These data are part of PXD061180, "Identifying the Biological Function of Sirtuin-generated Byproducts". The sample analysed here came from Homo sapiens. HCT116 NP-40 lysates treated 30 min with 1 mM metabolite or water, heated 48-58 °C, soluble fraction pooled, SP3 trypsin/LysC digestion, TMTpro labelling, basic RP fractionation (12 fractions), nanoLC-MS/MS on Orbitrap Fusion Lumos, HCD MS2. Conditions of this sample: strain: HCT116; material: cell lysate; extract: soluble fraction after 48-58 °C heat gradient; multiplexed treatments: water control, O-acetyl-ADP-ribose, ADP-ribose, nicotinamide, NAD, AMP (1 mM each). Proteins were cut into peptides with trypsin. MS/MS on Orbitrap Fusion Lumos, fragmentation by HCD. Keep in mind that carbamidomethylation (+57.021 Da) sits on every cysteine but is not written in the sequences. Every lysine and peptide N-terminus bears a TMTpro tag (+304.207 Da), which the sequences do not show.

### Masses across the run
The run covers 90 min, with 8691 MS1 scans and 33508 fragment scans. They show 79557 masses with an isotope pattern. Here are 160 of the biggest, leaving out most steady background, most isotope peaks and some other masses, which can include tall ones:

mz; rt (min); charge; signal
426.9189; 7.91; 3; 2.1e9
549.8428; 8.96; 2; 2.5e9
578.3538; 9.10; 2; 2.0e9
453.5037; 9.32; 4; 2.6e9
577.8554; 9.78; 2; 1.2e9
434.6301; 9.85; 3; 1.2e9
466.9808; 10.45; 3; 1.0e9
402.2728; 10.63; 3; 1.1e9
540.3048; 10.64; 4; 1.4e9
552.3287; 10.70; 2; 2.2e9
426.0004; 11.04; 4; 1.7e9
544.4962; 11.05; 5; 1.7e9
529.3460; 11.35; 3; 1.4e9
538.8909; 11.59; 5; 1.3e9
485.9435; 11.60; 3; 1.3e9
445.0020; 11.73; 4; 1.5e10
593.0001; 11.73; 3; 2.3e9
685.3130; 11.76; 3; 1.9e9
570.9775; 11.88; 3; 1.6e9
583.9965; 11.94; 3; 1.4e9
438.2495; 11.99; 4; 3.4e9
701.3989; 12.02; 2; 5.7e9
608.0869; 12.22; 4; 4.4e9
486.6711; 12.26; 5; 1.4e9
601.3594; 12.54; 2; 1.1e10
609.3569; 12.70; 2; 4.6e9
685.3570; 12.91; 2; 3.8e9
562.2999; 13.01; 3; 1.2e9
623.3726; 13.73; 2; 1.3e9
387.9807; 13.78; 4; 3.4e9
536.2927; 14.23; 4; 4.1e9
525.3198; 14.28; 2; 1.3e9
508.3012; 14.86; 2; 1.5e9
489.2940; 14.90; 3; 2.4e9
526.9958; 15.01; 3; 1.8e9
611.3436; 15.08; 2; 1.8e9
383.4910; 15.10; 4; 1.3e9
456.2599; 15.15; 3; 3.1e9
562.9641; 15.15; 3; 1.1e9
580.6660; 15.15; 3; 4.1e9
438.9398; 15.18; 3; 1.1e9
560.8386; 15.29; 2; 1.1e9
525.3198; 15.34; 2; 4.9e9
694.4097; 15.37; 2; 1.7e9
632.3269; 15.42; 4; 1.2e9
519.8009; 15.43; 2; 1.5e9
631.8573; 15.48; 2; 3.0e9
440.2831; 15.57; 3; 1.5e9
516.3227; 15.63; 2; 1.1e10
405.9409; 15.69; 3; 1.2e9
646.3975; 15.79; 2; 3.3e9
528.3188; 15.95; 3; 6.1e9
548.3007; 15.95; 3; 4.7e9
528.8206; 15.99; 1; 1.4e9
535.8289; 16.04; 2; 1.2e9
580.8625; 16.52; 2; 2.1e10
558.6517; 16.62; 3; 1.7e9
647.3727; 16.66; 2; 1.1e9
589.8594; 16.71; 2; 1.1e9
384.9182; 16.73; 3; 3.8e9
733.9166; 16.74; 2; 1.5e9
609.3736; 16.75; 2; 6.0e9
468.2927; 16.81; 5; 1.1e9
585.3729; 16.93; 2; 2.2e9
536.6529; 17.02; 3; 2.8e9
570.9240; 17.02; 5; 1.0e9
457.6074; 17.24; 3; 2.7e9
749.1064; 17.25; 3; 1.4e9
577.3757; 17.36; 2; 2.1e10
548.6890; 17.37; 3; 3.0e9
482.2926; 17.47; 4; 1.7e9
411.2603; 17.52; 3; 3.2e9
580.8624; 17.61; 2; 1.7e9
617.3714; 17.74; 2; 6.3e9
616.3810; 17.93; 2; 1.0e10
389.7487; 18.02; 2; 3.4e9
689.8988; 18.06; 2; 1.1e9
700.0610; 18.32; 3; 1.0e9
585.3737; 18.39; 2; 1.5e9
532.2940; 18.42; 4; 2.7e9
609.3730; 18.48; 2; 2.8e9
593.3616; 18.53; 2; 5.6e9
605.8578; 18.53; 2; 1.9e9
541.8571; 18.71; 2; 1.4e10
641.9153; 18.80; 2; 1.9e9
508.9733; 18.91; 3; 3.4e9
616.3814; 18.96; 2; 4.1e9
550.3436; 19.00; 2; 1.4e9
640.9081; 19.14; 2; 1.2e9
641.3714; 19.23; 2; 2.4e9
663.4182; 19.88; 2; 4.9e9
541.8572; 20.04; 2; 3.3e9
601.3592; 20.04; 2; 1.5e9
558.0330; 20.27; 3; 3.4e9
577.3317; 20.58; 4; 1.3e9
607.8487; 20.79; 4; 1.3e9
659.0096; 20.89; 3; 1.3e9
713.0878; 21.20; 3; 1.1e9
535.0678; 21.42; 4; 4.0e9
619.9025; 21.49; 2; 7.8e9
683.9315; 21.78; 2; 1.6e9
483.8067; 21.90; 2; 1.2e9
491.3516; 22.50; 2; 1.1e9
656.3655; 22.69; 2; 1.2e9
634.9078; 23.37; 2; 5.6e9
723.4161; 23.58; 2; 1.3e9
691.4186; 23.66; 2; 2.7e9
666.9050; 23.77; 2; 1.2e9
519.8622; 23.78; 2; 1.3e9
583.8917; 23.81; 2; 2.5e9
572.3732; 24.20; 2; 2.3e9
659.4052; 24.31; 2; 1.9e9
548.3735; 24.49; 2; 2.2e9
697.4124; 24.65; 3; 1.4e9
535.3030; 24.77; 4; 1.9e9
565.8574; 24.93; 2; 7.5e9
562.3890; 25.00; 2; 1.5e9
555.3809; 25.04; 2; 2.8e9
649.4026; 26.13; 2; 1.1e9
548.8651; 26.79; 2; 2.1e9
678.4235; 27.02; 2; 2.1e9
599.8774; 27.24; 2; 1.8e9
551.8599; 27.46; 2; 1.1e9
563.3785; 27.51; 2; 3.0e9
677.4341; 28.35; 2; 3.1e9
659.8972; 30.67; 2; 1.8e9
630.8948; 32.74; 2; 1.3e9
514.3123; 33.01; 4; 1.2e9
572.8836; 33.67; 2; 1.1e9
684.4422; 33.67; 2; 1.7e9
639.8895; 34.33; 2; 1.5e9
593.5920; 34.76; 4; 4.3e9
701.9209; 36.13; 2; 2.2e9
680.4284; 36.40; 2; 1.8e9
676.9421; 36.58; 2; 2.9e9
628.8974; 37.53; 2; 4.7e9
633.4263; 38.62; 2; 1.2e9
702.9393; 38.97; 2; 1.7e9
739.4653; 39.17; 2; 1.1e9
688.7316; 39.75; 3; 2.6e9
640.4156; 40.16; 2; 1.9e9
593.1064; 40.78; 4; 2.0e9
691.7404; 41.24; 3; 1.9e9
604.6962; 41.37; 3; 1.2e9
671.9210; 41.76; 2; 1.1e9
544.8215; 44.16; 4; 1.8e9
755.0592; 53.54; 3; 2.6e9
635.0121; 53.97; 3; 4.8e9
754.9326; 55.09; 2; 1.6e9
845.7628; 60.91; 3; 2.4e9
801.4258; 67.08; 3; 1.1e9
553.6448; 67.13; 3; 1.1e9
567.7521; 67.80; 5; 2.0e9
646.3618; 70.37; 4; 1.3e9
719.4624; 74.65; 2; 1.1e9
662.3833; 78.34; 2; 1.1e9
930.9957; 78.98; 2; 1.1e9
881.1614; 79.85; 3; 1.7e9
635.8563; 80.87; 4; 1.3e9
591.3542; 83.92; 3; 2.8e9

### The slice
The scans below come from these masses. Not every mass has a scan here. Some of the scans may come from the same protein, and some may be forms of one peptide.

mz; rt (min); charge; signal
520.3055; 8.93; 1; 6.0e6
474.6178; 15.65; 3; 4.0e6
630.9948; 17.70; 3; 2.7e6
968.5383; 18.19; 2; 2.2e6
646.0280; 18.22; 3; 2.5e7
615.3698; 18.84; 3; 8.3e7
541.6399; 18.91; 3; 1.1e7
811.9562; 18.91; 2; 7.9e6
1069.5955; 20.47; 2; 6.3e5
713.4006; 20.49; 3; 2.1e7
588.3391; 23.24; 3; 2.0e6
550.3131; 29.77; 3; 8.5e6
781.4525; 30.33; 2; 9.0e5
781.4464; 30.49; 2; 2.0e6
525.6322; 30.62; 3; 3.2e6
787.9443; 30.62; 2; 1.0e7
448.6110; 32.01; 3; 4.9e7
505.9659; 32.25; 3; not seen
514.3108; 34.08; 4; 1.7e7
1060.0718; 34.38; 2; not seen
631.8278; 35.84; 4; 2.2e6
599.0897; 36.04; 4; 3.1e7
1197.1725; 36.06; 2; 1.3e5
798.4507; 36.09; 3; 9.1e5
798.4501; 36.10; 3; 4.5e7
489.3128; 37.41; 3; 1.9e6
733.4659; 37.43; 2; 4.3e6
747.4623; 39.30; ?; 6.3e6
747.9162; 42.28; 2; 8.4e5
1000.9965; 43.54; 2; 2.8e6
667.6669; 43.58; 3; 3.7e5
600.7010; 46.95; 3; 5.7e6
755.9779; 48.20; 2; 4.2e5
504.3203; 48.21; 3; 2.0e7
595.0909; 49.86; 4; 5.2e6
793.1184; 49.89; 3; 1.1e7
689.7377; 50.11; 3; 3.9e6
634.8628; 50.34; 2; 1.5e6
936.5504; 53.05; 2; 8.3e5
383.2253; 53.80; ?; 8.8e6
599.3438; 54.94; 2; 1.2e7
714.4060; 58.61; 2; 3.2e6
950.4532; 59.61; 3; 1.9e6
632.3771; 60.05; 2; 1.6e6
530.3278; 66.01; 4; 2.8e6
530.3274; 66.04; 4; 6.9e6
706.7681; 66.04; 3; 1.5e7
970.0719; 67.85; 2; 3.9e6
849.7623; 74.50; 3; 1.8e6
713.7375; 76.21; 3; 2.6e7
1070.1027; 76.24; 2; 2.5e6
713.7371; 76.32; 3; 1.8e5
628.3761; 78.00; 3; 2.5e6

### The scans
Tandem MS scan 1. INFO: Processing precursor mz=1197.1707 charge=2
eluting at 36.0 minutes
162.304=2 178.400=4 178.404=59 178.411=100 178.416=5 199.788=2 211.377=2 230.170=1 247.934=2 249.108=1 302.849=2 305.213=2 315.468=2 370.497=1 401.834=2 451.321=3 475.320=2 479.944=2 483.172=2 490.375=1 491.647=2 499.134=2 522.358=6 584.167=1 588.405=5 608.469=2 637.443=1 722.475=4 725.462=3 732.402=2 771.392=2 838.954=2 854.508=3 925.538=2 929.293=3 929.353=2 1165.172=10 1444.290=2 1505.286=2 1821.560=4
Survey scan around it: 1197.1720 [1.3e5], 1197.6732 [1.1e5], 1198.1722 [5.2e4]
Peaks accounted for:
y1	451.321
y2	522.358
y4	722.475
b2	475.320
b3	588.405
b4	725.462
b5	854.508
b6	925.538
b11-NH3^2	771.392
prec-CH4SO^2	1165.172
whole tag	305.213
Candidate peptides:
  VAIHEAM[Oxidation]EQQTISIAK (confidence 90%)

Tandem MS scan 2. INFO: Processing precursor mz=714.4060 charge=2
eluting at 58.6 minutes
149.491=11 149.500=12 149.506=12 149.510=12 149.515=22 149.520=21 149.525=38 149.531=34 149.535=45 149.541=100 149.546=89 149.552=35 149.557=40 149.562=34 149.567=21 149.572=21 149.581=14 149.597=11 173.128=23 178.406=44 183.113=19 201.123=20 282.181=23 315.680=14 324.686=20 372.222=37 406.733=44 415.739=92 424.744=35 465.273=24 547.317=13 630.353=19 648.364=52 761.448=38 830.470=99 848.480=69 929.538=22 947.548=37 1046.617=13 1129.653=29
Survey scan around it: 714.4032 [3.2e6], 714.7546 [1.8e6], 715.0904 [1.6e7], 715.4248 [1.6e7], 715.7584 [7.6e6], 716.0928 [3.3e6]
Peaks accounted for:
b3	547.317
b4	648.364
b5	761.448
b6	848.480
b7	947.548
b8	1046.617
b4-H2O	630.353
b6-H2O	830.470
b7-H2O	929.538
b9-H2O	1129.653
Candidate peptides:
  GQGTLSVVTVY (confidence 99%)

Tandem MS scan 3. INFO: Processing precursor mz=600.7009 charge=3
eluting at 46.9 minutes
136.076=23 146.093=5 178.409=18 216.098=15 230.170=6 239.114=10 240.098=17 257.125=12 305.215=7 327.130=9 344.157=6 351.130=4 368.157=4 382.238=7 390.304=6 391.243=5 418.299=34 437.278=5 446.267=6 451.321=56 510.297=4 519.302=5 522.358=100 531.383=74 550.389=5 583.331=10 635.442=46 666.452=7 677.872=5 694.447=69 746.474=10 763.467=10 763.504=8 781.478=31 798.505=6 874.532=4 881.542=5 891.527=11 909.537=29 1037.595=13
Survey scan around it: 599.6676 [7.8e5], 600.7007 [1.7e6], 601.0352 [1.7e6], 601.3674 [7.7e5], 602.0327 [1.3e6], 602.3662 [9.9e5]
Peaks accounted for:
y1	451.321
y2	522.358
y3	635.442
y4	763.504
b1	418.299
b2	531.383
b3	694.447
b4	781.478
b5	909.537
b6	1037.595
y4-NH3	746.474
y5-NH3	874.532
b4-H2O	763.467
b5-H2O	891.527
a1	390.304
a3	666.452
a5	881.542
int SQ	216.098
int QQ	257.125
int SQQ	344.157
Imm-Y	136.076
whole tag	305.215
Candidate peptides:
  LLYSQQQLAK (confidence 99%)

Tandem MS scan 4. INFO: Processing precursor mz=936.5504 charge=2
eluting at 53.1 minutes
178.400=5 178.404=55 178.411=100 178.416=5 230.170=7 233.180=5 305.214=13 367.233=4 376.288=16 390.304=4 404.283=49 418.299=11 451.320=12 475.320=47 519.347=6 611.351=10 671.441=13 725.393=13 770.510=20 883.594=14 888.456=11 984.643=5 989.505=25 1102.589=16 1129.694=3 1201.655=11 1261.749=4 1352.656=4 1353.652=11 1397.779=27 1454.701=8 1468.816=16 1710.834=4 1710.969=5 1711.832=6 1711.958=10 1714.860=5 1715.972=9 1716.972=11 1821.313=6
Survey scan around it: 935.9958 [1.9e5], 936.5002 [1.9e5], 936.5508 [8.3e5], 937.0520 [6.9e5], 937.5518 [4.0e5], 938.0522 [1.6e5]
Peaks accounted for:
y1	451.320
y2	611.351
y3	725.393
y4	888.456
y5	989.505
y6	1102.589
y7	1201.655
y9	1397.779
y10	1468.816
b1	404.283
b2	475.320
b4	671.441
b5	770.510
b6	883.594
b7	984.643
b9	1261.749
b8-H2O	1129.694
a1	376.288
int APVV	367.233
whole tag	305.214
Candidate peptides:
  VAPVVITYNCK (confidence 99%)

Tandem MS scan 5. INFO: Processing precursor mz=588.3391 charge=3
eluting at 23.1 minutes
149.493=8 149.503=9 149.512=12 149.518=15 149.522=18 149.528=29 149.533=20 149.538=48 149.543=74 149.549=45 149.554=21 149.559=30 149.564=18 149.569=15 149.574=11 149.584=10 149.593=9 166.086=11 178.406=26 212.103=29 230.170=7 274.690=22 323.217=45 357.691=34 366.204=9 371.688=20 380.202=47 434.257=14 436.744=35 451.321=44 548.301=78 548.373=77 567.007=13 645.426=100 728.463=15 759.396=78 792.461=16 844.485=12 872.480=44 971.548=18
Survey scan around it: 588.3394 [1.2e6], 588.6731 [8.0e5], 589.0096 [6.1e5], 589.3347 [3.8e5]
Peaks accounted for:
y1	451.321
y2	548.373
y2^2	274.690
y3	645.426
y3^2	323.217
y4	792.461
b1	434.257
b2	548.301
b4	759.396
b5	872.480
b6	971.548
y4-CH4SO	728.463
a5	844.485
prec-CH4SO^3	567.007
int NP	212.103
Candidate peptides:
  ENPNLVM[Oxidation]PPK (confidence 99%)

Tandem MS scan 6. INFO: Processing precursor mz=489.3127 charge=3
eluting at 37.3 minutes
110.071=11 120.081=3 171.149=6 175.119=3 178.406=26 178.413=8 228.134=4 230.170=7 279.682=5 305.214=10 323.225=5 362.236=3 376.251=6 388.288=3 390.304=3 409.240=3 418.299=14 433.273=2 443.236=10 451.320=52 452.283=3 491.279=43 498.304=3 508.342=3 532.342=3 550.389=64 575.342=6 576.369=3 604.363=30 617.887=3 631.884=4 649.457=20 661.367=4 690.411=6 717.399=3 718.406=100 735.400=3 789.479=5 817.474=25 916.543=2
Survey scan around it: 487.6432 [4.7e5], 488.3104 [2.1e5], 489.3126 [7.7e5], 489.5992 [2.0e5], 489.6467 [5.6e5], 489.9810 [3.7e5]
Peaks accounted for:
y1	451.320
y2	550.389
y3	649.457
b1	362.236
b2	491.279
b3	604.363
b4	718.406
b5	817.474
b6	916.543
a3	576.369
a4	690.411
a5	789.479
int IN	228.134
whole tag	305.214
Candidate peptides:
  GEINVVVK (confidence 99%)

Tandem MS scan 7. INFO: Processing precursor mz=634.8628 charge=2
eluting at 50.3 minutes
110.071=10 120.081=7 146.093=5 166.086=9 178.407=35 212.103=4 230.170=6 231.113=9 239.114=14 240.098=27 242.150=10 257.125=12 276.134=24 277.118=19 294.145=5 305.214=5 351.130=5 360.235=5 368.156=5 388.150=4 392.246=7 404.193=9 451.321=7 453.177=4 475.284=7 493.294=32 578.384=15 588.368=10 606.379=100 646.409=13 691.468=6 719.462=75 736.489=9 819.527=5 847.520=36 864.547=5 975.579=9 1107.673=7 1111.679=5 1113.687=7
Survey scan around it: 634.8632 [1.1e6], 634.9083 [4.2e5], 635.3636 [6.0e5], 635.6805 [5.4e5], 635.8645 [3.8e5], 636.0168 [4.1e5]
Peaks accounted for:
y1	166.086
y2	294.145
b1	392.246
b2	493.294
b3	606.379
b4	719.462
b5	847.520
b6	975.579
y2-H2O	276.134
y2-NH3	277.118
y3-H2O	404.193
b2-H2O	475.284
b3-H2O	588.368
a3	578.384
a4	691.468
a5	819.527
int LQ	242.150
int QQ	257.125
Imm-F	120.081
whole tag	305.214
Candidate peptides:
  STILQQQF (confidence 99%)

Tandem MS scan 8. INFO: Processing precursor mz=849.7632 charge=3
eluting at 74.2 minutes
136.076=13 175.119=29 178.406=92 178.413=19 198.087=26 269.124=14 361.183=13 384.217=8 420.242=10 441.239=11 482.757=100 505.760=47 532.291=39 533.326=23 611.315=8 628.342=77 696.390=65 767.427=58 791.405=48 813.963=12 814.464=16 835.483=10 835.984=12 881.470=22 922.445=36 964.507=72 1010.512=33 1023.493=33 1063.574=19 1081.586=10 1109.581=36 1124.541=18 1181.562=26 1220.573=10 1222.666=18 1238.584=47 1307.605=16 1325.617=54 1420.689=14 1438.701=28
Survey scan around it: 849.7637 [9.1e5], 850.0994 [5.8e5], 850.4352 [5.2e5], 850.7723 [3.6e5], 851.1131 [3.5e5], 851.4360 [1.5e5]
Peaks accounted for: no assignments
Candidate peptides: unassigned

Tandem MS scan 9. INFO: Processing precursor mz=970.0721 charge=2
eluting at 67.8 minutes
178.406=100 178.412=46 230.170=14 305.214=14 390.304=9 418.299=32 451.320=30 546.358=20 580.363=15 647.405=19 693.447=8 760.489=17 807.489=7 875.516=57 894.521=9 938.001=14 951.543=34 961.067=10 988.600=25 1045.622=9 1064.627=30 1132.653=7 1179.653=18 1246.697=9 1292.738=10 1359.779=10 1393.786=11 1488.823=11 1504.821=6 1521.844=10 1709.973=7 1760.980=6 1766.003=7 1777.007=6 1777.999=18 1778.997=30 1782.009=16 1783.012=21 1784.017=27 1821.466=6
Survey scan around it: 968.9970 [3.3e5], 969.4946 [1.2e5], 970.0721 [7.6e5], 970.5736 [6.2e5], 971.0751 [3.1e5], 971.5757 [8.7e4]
Peaks accounted for:
y1	451.320
y2	580.363
y3	693.447
y4	807.489
y5	894.521
y6	951.543
y7	1064.627
y8	1179.653
y9	1292.738
y10	1393.786
y11	1521.844
b1	418.299
b2	546.358
b3	647.405
b4	760.489
b5	875.516
b6	988.600
b7	1045.622
b8	1132.653
b9	1246.697
b10	1359.779
b11	1488.823
y11-NH3	1504.821
a1	390.304
prec-H2O^2	961.067
whole tag	305.214
Candidate peptides:
  LQTLDIGSNLEK (confidence 99%)

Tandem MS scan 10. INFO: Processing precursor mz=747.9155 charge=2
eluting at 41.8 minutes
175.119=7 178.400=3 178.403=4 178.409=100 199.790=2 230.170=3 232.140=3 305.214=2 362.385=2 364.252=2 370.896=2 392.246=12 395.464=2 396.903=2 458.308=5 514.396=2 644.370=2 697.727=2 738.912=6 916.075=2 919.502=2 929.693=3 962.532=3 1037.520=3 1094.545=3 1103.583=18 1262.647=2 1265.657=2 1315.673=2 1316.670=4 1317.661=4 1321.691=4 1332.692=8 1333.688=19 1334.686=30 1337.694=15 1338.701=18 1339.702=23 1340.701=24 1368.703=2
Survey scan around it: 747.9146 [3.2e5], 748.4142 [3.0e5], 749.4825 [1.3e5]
Peaks accounted for:
y1	175.119
y4	458.308
y6	644.370
y9	919.502
y11	1103.583
b1	392.246
b8	1037.520
b9	1094.545
a1	364.252
prec-H2O^2	738.912
whole tag	305.214
Candidate peptides:
  SPSFGAGEGLLR (confidence 99%)

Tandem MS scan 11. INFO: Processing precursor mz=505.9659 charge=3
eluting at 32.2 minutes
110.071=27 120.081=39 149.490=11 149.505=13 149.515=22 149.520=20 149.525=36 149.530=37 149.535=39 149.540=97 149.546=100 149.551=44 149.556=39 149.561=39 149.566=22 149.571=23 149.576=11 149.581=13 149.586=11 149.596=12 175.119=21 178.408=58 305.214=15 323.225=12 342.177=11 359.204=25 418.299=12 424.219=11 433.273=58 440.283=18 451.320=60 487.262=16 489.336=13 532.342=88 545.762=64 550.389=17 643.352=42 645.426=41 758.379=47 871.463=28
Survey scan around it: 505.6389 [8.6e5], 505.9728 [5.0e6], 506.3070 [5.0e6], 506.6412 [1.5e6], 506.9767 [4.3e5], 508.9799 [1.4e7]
Peaks accounted for:
y1	175.119
y3	359.204
y4	487.262
y6	643.352
y7	758.379
y8	871.463
b1	433.273
b2	532.342
b3	645.426
y3-NH3	342.177
whole tag	305.214
Candidate peptides:
  QVLLN[Deamidated]GVQPSR (confidence 99%)

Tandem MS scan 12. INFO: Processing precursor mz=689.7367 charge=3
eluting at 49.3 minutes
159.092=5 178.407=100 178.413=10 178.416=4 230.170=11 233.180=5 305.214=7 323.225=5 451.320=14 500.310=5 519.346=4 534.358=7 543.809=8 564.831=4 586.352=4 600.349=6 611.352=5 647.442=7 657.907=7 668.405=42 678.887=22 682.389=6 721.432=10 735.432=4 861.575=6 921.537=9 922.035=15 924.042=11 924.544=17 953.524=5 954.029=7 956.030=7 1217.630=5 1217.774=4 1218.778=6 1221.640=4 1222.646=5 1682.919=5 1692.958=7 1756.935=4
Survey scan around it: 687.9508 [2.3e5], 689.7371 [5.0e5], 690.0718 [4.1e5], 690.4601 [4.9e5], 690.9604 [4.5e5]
Peaks accounted for:
y1	451.320
b3^2	500.310
b4^2	564.831
b6^2	678.887
b7^2	735.432
y2-CH4SO	534.358
y3-CH4SO	647.442
y5-H2O	921.537
prec-CH4SO^3	668.405
whole tag	305.214
Candidate peptides:
  FKDELDIM[Oxidation]K (confidence 90%)

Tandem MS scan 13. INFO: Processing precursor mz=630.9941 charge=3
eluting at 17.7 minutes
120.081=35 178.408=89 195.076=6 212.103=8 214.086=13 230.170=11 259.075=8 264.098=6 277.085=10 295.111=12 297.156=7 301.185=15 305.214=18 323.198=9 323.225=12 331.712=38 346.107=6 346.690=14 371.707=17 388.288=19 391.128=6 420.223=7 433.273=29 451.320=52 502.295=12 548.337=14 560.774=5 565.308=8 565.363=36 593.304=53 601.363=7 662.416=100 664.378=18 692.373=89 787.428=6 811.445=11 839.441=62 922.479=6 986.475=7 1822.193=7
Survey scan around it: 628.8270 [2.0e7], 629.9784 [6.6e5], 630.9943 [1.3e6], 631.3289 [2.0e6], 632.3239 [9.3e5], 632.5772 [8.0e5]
Peaks accounted for:
y1	451.320
y2	565.363
y3	662.416
y3^2	331.712
b1	433.273
b2	593.304
b3	692.373
b4	839.441
b5	986.475
y2-NH3	548.337
y3-NH3^2	323.198
b5-CH4SO	922.479
a2	565.308
a3	664.378
a4	811.445
int NP	212.103
int M[Oxidation]E-H2O	259.075
int M[Oxidation]E	277.085
int FM[Oxidation]	295.111
int M[Oxidation]EN	391.128
Imm-F	120.081
whole tag	305.214
Candidate peptides:
  QCVFM[Oxidation]ENPNK (confidence 99%)

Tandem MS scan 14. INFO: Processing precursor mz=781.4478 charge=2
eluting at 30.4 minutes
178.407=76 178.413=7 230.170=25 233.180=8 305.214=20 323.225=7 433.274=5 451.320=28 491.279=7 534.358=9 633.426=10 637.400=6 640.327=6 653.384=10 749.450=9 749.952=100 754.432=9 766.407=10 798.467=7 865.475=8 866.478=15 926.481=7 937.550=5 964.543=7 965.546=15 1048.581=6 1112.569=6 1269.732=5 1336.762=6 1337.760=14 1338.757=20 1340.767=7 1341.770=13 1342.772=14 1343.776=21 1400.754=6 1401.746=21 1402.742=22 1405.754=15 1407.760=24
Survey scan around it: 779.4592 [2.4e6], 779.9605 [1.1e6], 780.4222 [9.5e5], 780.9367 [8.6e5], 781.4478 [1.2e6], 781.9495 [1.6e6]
Peaks accounted for:
y1	451.320
b2	491.279
b4	766.407
b5	865.475
b6	964.543
y2-CH4SO	534.358
y3-CH4SO	633.426
prec-CH4SO^2	749.450
whole tag	305.214
Candidate peptides:
  GEFQVVM[Oxidation]K (confidence 90%)

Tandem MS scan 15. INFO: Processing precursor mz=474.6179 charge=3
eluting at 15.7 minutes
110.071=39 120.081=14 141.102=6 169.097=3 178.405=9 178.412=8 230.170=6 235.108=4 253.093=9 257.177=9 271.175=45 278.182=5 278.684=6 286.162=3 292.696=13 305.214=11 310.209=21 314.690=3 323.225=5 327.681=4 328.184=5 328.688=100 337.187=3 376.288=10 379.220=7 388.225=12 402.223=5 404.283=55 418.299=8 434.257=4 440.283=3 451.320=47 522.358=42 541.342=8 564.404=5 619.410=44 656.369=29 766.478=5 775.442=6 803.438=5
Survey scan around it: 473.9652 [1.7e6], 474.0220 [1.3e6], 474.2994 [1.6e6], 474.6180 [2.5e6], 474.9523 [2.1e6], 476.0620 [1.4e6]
Peaks accounted for:
y1	451.320
y2	522.358
y3	619.410
y3^2	310.209
y4	766.478
b1	404.283
b2	541.342
b2^2	271.175
b3	656.369
b3^2	328.688
b4	803.438
b4^2	402.223
a1	376.288
a4	775.442
int PA-CO	141.102
int PA	169.097
int HD	253.093
Imm-H	110.071
Imm-F	120.081
whole tag	305.214
Candidate peptides:
  VHDFPAK (confidence 99%)

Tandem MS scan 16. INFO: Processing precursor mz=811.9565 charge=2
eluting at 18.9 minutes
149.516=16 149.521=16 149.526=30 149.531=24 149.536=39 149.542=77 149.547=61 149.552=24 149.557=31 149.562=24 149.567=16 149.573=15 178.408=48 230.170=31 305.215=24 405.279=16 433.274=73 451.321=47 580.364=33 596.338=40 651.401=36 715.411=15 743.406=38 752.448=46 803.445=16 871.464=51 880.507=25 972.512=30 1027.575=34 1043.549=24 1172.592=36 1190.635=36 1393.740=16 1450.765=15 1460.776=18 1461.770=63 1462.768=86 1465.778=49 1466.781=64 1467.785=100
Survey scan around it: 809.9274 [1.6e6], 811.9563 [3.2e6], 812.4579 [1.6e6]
Peaks accounted for:
y1	451.321
y2	580.364
y3	651.401
y4	752.448
y5	880.507
y6	1027.575
y7	1190.635
b1	433.274
b2	596.338
b3	743.406
b4	871.464
b5	972.512
b6	1043.549
b7	1172.592
a1	405.279
a3	715.411
prec-NH3^2	803.445
whole tag	305.215
Candidate peptides:
  QYFQTAEK (confidence 99%)

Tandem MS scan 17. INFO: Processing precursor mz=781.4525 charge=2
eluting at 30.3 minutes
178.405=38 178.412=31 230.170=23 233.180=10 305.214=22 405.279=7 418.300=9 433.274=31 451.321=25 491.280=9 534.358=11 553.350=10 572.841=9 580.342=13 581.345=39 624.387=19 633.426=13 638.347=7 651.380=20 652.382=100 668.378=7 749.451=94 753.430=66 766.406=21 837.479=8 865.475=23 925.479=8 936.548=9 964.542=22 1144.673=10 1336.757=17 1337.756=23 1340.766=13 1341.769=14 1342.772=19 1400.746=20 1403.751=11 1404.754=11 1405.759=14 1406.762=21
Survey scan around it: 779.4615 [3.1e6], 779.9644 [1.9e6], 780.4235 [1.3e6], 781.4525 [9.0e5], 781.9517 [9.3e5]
The same precursor as scan 14 and at about the same time. Recurring here: that scan's b2, b4, b5, b6 and y1.
Peaks accounted for:
y1	451.321
b2	491.280
b3	638.347
b4	766.406
b5	865.475
b6	964.542
y2-CH4SO	534.358
y2-H2O	580.342
y3-CH4SO	633.426
a5	837.479
a6	936.548
prec-CH4SO^2	749.451
whole tag	305.214
Candidate peptides:
  GEFQVVM[Oxidation]K (confidence 90%)

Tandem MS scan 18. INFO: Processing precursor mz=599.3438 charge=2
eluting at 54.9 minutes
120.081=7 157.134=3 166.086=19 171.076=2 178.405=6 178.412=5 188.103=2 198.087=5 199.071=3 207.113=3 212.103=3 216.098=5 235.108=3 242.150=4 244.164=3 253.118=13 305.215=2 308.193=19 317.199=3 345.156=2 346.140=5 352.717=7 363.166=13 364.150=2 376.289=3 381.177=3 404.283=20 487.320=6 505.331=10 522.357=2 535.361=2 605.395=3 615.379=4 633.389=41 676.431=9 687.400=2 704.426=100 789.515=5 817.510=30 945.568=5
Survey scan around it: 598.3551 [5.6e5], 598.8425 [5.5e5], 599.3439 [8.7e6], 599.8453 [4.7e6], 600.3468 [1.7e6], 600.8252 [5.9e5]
Peaks accounted for:
y1	166.086
y2	253.118
y3	381.177
b1	404.283
b2	505.331
b3	633.389
b4	704.426
b5	817.510
b6	945.568
y2-H2O	235.108
y3-H2O	363.166
y3-NH3	364.150
b2-H2O	487.320
b3-H2O	615.379
b4-NH3	687.400
a1	376.289
a3	605.395
a4	676.431
a5	789.515
int QS-CO	188.103
int QS-H2O	198.087
int QS	216.098
int IQ	242.150
Imm-F	120.081
whole tag	305.215
Candidate peptides:
  VTQAIQSF (confidence 99%)

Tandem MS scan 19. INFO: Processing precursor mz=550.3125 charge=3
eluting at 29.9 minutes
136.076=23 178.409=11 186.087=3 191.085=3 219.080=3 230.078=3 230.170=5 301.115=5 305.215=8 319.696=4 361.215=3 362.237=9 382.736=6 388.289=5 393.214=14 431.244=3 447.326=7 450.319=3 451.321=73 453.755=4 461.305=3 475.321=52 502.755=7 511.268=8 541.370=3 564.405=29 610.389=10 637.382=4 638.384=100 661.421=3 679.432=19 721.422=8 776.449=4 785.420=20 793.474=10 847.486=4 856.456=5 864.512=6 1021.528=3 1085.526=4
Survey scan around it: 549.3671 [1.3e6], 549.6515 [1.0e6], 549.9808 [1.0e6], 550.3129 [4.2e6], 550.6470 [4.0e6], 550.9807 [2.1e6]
Peaks accounted for:
y1	451.321
y2	564.405
y3	679.432
y4	793.474
y5	864.512
b1	362.237
b2	475.321
b3	638.384
b4	785.420
b5	856.456
b7	1085.526
y3-H2O	661.421
y4-NH3	776.449
y5-NH3	847.486
b4-CH4SO	721.422
b7-CH4SO	1021.528
a2	447.326
a3	610.389
int AN	186.087
int M[Oxidation]A-CO	191.085
int M[Oxidation]A	219.080
int ND	230.078
int AND	301.115
Imm-Y	136.076
whole tag	305.215
Candidate peptides:
  GLYM[Oxidation]ANDLK (confidence 99%)

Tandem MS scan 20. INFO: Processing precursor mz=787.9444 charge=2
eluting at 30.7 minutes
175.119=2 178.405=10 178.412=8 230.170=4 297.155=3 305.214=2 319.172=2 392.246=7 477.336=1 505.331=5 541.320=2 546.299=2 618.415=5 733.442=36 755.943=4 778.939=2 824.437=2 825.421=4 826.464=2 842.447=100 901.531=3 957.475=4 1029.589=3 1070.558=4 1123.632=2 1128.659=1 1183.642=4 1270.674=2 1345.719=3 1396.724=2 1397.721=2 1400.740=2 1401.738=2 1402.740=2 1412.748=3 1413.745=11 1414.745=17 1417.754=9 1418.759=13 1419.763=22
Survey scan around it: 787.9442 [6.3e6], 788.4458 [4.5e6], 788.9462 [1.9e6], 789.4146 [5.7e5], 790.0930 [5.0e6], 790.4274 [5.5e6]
Peaks accounted for:
y1	175.119
y3	319.172
y5	546.299
y8	842.447
y9	957.475
y10	1070.558
y11	1183.642
b1	392.246
b2	505.331
b3	618.415
b4	733.442
b6	901.531
b7	1029.589
b8	1128.659
y8-H2O	824.437
y8-NH3	825.421
a2	477.336
prec-H2O^2	778.939
int PAQ	297.155
whole tag	305.214
Candidate peptides:
  SLLDPAQVQSGR (confidence 99%)

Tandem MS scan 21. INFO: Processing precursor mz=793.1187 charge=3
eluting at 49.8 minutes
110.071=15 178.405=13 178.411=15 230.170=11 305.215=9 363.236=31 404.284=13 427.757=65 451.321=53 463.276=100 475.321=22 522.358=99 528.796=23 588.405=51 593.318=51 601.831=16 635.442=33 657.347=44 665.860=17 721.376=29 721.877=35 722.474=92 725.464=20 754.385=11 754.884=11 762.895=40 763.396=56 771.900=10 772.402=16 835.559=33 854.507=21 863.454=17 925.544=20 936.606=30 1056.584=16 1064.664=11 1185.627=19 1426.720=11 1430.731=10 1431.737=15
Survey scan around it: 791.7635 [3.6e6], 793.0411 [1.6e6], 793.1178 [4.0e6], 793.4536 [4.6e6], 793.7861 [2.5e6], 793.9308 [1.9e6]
Relative to scan 1, the neutral mass is about 15.99 Da lighter. Recurring here: scan 1's b2, b3, b4, b5, b6, y1, y2 and y4.
Peaks accounted for:
y1	451.321
y2	522.358
y3	635.442
y4	722.474
y5	835.559
y6	936.606
y7	1064.664
b1	404.284
b2	475.321
b3	588.405
b4	725.464
b4^2	363.236
b5	854.507
b5^2	427.757
b6	925.544
b6^2	463.276
b7	1056.584
b7^2	528.796
b8	1185.627
b8^2	593.318
b9^2	657.347
b10^2	721.376
b11^2	771.900
b11-H2O^2	762.895
Imm-H	110.071
whole tag	305.215
b10^2 isotope	721.877
b11-H2O^2 isotope	763.396
b11^2 isotope	772.402
Candidate peptides:
  VAIHEAMEQQTISIAK (confidence 99%)

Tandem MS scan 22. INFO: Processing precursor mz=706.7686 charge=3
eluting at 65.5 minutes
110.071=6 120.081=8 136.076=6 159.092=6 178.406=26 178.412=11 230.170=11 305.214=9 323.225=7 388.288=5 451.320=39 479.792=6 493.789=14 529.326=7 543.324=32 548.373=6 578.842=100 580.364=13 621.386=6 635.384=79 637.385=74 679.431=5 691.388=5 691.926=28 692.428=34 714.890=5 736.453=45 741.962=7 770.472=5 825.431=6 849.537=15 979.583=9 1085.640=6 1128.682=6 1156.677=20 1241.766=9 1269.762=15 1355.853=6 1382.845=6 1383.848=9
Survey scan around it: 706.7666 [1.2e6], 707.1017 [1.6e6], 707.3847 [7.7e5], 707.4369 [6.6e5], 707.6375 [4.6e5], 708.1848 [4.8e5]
Peaks accounted for:
y1	451.320
y2	580.364
y3	637.385
y4	736.453
y5	849.537
b7^2	493.789
b8	1085.640
b8^2	543.324
b9	1156.677
b9^2	578.842
b10	1269.762
b10^2	635.384
b11	1382.845
b11^2	691.926
a9	1128.682
a10	1241.766
whole tag	305.214
b11^2 isotope	692.428
b11 isotope	1383.848
Candidate peptides:
  RPNGVSAVALLVGEK (confidence 99%)

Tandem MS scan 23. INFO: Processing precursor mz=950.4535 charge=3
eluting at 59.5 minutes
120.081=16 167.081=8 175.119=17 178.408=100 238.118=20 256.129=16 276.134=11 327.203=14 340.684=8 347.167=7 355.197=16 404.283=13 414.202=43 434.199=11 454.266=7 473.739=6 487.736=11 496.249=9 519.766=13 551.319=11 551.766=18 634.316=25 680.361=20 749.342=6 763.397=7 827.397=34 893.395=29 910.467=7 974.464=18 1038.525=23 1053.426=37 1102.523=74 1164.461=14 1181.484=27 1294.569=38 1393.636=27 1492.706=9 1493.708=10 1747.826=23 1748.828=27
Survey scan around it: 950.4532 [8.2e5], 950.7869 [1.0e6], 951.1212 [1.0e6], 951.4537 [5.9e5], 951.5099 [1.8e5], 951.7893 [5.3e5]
Peaks accounted for:
y1	175.119
y3	347.167
y4	434.199
y6	634.316
y7	749.342
y9	893.395
y10	1053.426
y11	1181.484
y12	1294.569
y13	1393.636
y14	1492.706
y17	1747.826
b1	404.283
b2	551.319
b3	680.361
b4	827.397
b5	974.464
b6	1102.523
y11-NH3	1164.461
b4-CH4SO	763.397
b5-CH4SO	910.467
b6-CH4SO	1038.525
int PSA-H2O	238.118
int PSA	256.129
int FQ	276.134
int PSAV	355.197
int PSAVV	454.266
Imm-F	120.081
y14 isotope	1493.708
y17 isotope	1748.828
Candidate peptides:
  VM[Oxidation]EM[Oxidation]FQPSAVVLQCGSDSLSGDR (confidence 99%)

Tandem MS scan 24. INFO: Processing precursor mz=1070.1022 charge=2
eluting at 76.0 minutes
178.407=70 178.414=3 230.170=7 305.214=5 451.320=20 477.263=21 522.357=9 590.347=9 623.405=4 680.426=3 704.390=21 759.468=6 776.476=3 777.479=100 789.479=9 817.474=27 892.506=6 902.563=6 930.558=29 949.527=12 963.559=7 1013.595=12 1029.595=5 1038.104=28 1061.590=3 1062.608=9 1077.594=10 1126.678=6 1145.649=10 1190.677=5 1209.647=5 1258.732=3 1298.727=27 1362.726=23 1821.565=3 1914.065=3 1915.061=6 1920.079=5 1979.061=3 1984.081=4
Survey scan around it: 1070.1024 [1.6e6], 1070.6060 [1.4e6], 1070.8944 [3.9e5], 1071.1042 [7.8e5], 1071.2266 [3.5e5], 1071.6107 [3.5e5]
Peaks accounted for:
y1	451.320
y2	522.357
y3	623.405
y4	680.426
y5	777.479
y6	892.506
y7	949.527
y8	1062.608
y9	1209.647
b2	477.263
b3	590.347
b4	704.390
b5	817.474
b6	930.558
b7	1077.594
b8	1190.677
b10	1362.726
y5-H2O	759.468
y9-CH4SO	1145.649
y10-CH4SO	1258.732
b7-CH4SO	1013.595
b8-CH4SO	1126.678
b10-CH4SO	1298.727
a5	789.479
a6	902.563
prec-CH4SO^2	1038.104
prec-NH3^2	1061.590
whole tag	305.214
Candidate peptides:
  GDINLLM[Oxidation]LGDPGTAK (confidence 99%)

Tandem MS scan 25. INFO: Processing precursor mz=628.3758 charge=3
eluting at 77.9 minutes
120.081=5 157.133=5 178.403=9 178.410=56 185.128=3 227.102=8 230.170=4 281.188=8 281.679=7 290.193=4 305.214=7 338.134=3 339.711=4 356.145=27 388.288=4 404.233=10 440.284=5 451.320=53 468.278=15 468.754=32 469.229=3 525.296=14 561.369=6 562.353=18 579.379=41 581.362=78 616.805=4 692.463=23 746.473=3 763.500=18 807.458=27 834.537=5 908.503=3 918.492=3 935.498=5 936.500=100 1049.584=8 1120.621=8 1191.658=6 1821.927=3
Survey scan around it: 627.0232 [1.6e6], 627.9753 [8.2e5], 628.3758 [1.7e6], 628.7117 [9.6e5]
Peaks accounted for:
y1	451.320
y2	579.379
y2^2	290.193
y3	692.463
y4	763.500
y5	834.537
b1	468.278
b2	581.362
b4	807.458
b5	936.500
b6	1049.584
b7	1120.621
b8	1191.658
y2-H2O	561.369
y2-NH3	562.353
y2-NH3^2	281.679
y4-NH3	746.473
b5-H2O	918.492
a1	440.284
a5	908.503
int LA-CO	157.133
int LA	185.128
int PE	227.102
int PEE-H2O	338.134
int PEE	356.145
int LPEE	469.229
whole tag	305.214
Candidate peptides:
  YLPEELAALQK (confidence 99%)

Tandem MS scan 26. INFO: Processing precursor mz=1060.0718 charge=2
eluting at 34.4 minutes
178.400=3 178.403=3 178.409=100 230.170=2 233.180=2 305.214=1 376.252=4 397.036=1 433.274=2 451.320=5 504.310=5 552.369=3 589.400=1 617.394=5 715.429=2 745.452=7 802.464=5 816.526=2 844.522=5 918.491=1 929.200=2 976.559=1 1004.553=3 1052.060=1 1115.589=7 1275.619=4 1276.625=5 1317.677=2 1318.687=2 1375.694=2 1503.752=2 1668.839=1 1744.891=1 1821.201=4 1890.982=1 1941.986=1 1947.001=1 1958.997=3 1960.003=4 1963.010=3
Peaks accounted for:
y1	451.320
y2	552.369
y3	715.429
y4	802.464
y7	1115.589
y8	1275.619
b1	376.252
b2	433.274
b3	504.310
b4	617.394
b5	745.452
b6	844.522
b7	1004.553
b10	1317.677
a4	589.400
a6	816.526
a7	976.559
whole tag	305.214
y8 isotope	1276.625
b10 isotope	1318.687
Candidate peptides:
  AGALQVCPTDSYTK (confidence 99%)

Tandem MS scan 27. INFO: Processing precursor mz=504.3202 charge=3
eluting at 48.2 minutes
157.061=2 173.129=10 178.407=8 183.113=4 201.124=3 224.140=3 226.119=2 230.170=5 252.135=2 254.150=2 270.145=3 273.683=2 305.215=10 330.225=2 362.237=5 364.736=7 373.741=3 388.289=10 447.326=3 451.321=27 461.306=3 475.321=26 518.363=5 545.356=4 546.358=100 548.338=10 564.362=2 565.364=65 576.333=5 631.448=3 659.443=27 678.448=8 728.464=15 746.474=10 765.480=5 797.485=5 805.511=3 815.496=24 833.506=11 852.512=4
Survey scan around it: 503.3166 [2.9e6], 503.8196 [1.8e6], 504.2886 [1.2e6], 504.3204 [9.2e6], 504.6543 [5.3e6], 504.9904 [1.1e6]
Peaks accounted for:
y1	451.321
y2	565.364
y3	678.448
y4	765.480
y5	852.512
b1	362.237
b2	475.321
b3	546.358
b4	659.443
b5	746.474
b6	833.506
y2-NH3	548.338
b5-H2O	728.464
b6-H2O	815.496
a2	447.326
a3	518.363
a4	631.448
a6	805.511
int LS-CO	173.129
int LS-H2O	183.113
int LS	201.124
whole tag	305.215
Candidate peptides:
  GLALSSLNK (confidence 99%)

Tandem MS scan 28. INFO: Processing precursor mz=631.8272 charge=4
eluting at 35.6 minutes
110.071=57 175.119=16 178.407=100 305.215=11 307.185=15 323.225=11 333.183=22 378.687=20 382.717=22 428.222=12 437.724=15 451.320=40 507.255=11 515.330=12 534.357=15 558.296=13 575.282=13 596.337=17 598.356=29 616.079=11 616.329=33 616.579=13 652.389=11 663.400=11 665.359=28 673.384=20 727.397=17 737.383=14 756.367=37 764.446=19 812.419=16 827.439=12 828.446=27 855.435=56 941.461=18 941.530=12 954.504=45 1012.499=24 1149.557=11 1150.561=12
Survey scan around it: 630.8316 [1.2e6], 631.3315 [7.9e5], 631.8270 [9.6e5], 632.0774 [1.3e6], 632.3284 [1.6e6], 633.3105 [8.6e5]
Peaks accounted for:
y1	175.119
y4	515.330
y5	652.389
y6	812.419
y7	941.461
y8	1012.499
y9	1149.557
y9^2	575.282
b4	737.383
b5^2	437.724
b7^2	558.296
b4-CH4SO	673.384
Imm-H	110.071
whole tag	305.215
y9 isotope	1150.561
Candidate peptides:
  M[Oxidation]VADHLQFLHAECHNIIR (confidence 99%)
Probable second peptide in the scan: YQCVVLTEM[Oxidation]K, 3+, precursor 632.35. Ions: y1 451.320, b2 596.337, y2 598.356, y3 727.397, b3 756.367, y4 828.446, b4 855.435, y5 941.530, b5 954.504

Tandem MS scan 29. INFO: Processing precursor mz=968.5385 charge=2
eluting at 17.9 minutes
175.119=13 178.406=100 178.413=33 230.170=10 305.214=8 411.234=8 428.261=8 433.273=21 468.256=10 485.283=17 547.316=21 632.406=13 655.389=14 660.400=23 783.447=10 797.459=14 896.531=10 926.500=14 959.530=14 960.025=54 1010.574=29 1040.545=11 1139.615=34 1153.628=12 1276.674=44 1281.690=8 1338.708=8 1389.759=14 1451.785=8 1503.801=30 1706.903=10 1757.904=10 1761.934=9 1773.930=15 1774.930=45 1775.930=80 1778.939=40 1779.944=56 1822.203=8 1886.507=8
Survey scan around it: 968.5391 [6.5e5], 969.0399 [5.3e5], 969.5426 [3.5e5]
Peaks accounted for:
y1	175.119
y4	428.261
y5	485.283
y7	655.389
y8	783.447
y9	896.531
y10	1010.574
y11	1139.615
y12	1276.674
y13	1389.759
y14	1503.801
b1	433.273
b2	547.316
b3	660.400
b4	797.459
b5	926.500
b6	1040.545
b7	1153.628
b8	1281.690
b9	1338.708
b10	1451.785
y4-NH3	411.234
y5-NH3	468.256
a3	632.406
prec-H2O^2	959.530
prec-NH3^2	960.025
whole tag	305.214
Candidate peptides:
  QNLHENLQGLGPGVR (confidence 99%)

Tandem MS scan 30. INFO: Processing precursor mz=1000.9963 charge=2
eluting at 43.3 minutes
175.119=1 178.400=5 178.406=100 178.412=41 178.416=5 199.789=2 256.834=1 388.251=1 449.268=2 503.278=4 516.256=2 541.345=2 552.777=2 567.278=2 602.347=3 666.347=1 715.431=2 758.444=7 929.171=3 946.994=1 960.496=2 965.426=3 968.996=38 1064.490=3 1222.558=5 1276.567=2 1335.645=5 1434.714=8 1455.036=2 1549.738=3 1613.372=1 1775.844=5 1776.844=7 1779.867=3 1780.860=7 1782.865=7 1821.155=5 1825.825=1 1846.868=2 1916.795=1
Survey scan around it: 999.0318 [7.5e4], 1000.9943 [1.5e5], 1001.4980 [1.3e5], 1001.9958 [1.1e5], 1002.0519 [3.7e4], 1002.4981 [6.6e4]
Peaks accounted for:
y1	175.119
y9	965.426
y10	1064.490
y12	1222.558
y13	1335.645
y14	1434.714
y15	1549.738
b2	567.278
b3	666.347
y4-NH3	516.256
b2-CH4SO	503.278
b3-CH4SO	602.347
b4-CH4SO	715.431
prec-CH4SO^2	968.996
Candidate peptides:
  M[Oxidation]DVLGTVGSCGAPNFR (confidence 90%)

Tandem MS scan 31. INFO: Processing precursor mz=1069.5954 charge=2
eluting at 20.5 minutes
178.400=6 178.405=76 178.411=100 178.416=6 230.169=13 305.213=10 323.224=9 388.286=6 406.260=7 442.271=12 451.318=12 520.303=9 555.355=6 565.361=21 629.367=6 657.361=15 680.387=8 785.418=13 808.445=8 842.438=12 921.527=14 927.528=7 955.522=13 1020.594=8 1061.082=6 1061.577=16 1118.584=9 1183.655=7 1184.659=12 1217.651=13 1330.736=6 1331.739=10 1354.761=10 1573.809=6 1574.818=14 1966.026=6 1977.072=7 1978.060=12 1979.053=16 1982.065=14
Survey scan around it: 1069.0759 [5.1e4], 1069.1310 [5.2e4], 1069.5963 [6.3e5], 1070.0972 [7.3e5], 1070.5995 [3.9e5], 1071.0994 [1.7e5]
Peaks accounted for:
y1	451.318
y2	565.361
y3	680.387
y4	808.445
y5	921.527
y6	1020.594
y7	1183.655
b1	406.260
b2	520.303
b3	657.361
b4	785.418
b5	842.438
b6	955.522
b7	1118.584
b8	1217.651
b9	1330.736
b11	1573.809
a3	629.367
a6	927.528
prec-NH3^2	1061.082
whole tag	305.213
b9 isotope	1331.739
Candidate peptides:
  TNHQGIYVLQDNK (confidence 99%)

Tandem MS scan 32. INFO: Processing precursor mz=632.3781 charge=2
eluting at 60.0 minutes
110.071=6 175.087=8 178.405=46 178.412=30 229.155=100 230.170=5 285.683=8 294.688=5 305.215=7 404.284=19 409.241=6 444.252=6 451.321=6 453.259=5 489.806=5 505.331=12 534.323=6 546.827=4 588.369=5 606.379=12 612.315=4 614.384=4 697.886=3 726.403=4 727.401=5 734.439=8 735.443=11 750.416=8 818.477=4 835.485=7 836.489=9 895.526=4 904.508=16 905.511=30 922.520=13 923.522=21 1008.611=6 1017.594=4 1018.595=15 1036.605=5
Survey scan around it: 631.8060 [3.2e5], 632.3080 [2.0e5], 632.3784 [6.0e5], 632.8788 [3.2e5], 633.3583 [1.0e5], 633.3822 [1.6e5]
Peaks accounted for:
y2	229.155
b1	404.284
b2	505.331
b3	606.379
b4	734.439
b5	835.485
b6	922.520
b3-H2O	588.369
b6-H2O	904.508
b7-H2O	1017.594
whole tag	305.215
Candidate peptides:
  VTTQTSLPL (confidence 99%)

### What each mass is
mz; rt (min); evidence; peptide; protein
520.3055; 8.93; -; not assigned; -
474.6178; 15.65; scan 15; VHDFPAK; C3 of Bos taurus, a contaminant
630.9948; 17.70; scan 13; QCVFM[Oxidation]ENPNK; C2CD5
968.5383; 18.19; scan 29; QNLHENLQGLGPGVR; PALD1
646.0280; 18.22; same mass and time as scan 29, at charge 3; QNLHENLQGLGPGVR; PALD1
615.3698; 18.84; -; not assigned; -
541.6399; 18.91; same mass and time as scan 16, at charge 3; QYFQTAEK; MRE11
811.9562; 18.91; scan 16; QYFQTAEK; MRE11
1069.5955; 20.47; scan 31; TNHQGIYVLQDNK; TRAPPC6B
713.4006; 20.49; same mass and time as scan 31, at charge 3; TNHQGIYVLQDNK; TRAPPC6B
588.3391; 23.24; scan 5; ENPNLVM[Oxidation]PPK; FLII
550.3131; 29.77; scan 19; GLYM[Oxidation]ANDLK; GSTK1
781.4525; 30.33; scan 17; GEFQVVM[Oxidation]K; PALD1
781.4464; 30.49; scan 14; GEFQVVM[Oxidation]K; PALD1
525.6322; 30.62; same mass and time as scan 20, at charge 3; SLLDPAQVQSGR; GIT1
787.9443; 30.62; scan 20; SLLDPAQVQSGR; GIT1
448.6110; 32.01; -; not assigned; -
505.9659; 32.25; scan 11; QVLLN[Deamidated]GVQPSR; C3 of Bos taurus, a contaminant
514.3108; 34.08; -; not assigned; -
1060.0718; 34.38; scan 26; AGALQVCPTDSYTK; TLN2
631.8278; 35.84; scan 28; M[Oxidation]VADHLQFLHAECHNIIR; CUL2
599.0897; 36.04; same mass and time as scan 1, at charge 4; VAIHEAM[Oxidation]EQQTISIAK; MCM5
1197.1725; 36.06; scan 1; VAIHEAM[Oxidation]EQQTISIAK; MCM5
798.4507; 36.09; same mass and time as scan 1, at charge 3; VAIHEAM[Oxidation]EQQTISIAK; MCM5
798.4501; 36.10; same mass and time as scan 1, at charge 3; VAIHEAM[Oxidation]EQQTISIAK; MCM5
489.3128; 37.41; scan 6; GEINVVVK; C2CD5
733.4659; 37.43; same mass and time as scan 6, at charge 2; GEINVVVK; C2CD5
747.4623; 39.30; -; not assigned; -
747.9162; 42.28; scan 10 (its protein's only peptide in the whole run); SPSFGAGEGLLR; ARHGEF17 (rests on one peptide)
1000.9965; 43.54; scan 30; M[Oxidation]DVLGTVGSCGAPNFR; PALD1
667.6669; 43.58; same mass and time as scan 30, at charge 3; M[Oxidation]DVLGTVGSCGAPNFR; PALD1
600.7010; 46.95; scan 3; LLYSQQQLAK; SNX1
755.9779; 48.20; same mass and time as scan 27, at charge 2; GLALSSLNK; SGTA
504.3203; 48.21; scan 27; GLALSSLNK; SGTA
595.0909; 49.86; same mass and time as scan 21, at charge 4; VAIHEAMEQQTISIAK; MCM5
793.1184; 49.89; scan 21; VAIHEAMEQQTISIAK; MCM5
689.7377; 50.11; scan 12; FKDELDIM[Oxidation]K; TRAPPC6B
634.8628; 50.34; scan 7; STILQQQF; TLN2
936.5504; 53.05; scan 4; VAPVVITYNCK; PALD1
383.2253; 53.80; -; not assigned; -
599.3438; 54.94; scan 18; VTQAIQSF; MRE11
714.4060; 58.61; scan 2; GQGTLSVVTVY; C3 of Bos taurus, a contaminant
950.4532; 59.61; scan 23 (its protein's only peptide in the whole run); VM[Oxidation]EM[Oxidation]FQPSAVVLQCGSDSLSGDR; HDAC1 (rests on one peptide)
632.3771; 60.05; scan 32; VTTQTSLPL; SNX1
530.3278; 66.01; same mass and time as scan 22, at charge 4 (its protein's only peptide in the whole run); RPNGVSAVALLVGEK; C9orf78 (rests on one peptide)
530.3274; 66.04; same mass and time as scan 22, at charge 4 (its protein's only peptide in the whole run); RPNGVSAVALLVGEK; C9orf78 (rests on one peptide)
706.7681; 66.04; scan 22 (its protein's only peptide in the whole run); RPNGVSAVALLVGEK; C9orf78 (rests on one peptide)
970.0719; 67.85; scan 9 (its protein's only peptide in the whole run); LQTLDIGSNLEK; EHBP1 (rests on one peptide)
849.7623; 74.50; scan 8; not assigned; -
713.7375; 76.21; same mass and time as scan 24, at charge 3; GDINLLM[Oxidation]LGDPGTAK; MCM5
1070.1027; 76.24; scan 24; GDINLLM[Oxidation]LGDPGTAK; MCM5
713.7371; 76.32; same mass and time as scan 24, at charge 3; GDINLLM[Oxidation]LGDPGTAK; MCM5
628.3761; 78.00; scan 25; YLPEELAALQK; FLII

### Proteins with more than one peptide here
- Scans 1, 21 and 24: 2 peptides of DNA replication licensing factor MCM5 (MCM5, P33992). These scans cover residues 373-387 and 456-471 of its 734 residues.
- Scans 2, 11 and 15: 3 peptides of Complement C3 (C3, Q2UVX4, Bos taurus), a common contaminant. These scans cover residues 59-65, 304-314 and 1337-1347 of its 1661 residues.
- Scans 3 and 32: 2 peptides of Sorting nexin-1 (SNX1, Q13596). These scans cover residues 167-175 and 500-509 of its 522 residues.
- Scans 4, 14, 17, 29 and 30: 4 peptides of Paladin (PALD1, Q9ULE6). These scans cover residues 56-66, 109-124, 186-200 and 704-711 of its 856 residues.
- Scans 5 and 25: 2 peptides of Protein flightless-1 homolog (FLII, Q13045). These scans cover residues 47-57 and 372-381 of its 1269 residues.
- Scans 6 and 13: 2 peptides of C2 domain-containing protein 5 (C2CD5, Q86YS7). These scans cover residues 120-127 and 946-955 of its 1000 residues.
- Scans 7 and 26: 2 peptides of Talin-2 (TLN2, Q9Y4G6). These scans cover residues 432-439 and 1935-1948 of its 2542 residues.
- Scans 12 and 31: 2 peptides of Trafficking protein particle complex subunit 6B (TRAPPC6B, Q86SZ2). These scans cover residues 58-66 and 86-98 of its 158 residues.
- Scans 16 and 18: 2 peptides of Double-strand break repair protein MRE11 (MRE11, P49959). These scans cover residues 328-335 and 435-442 of its 708 residues.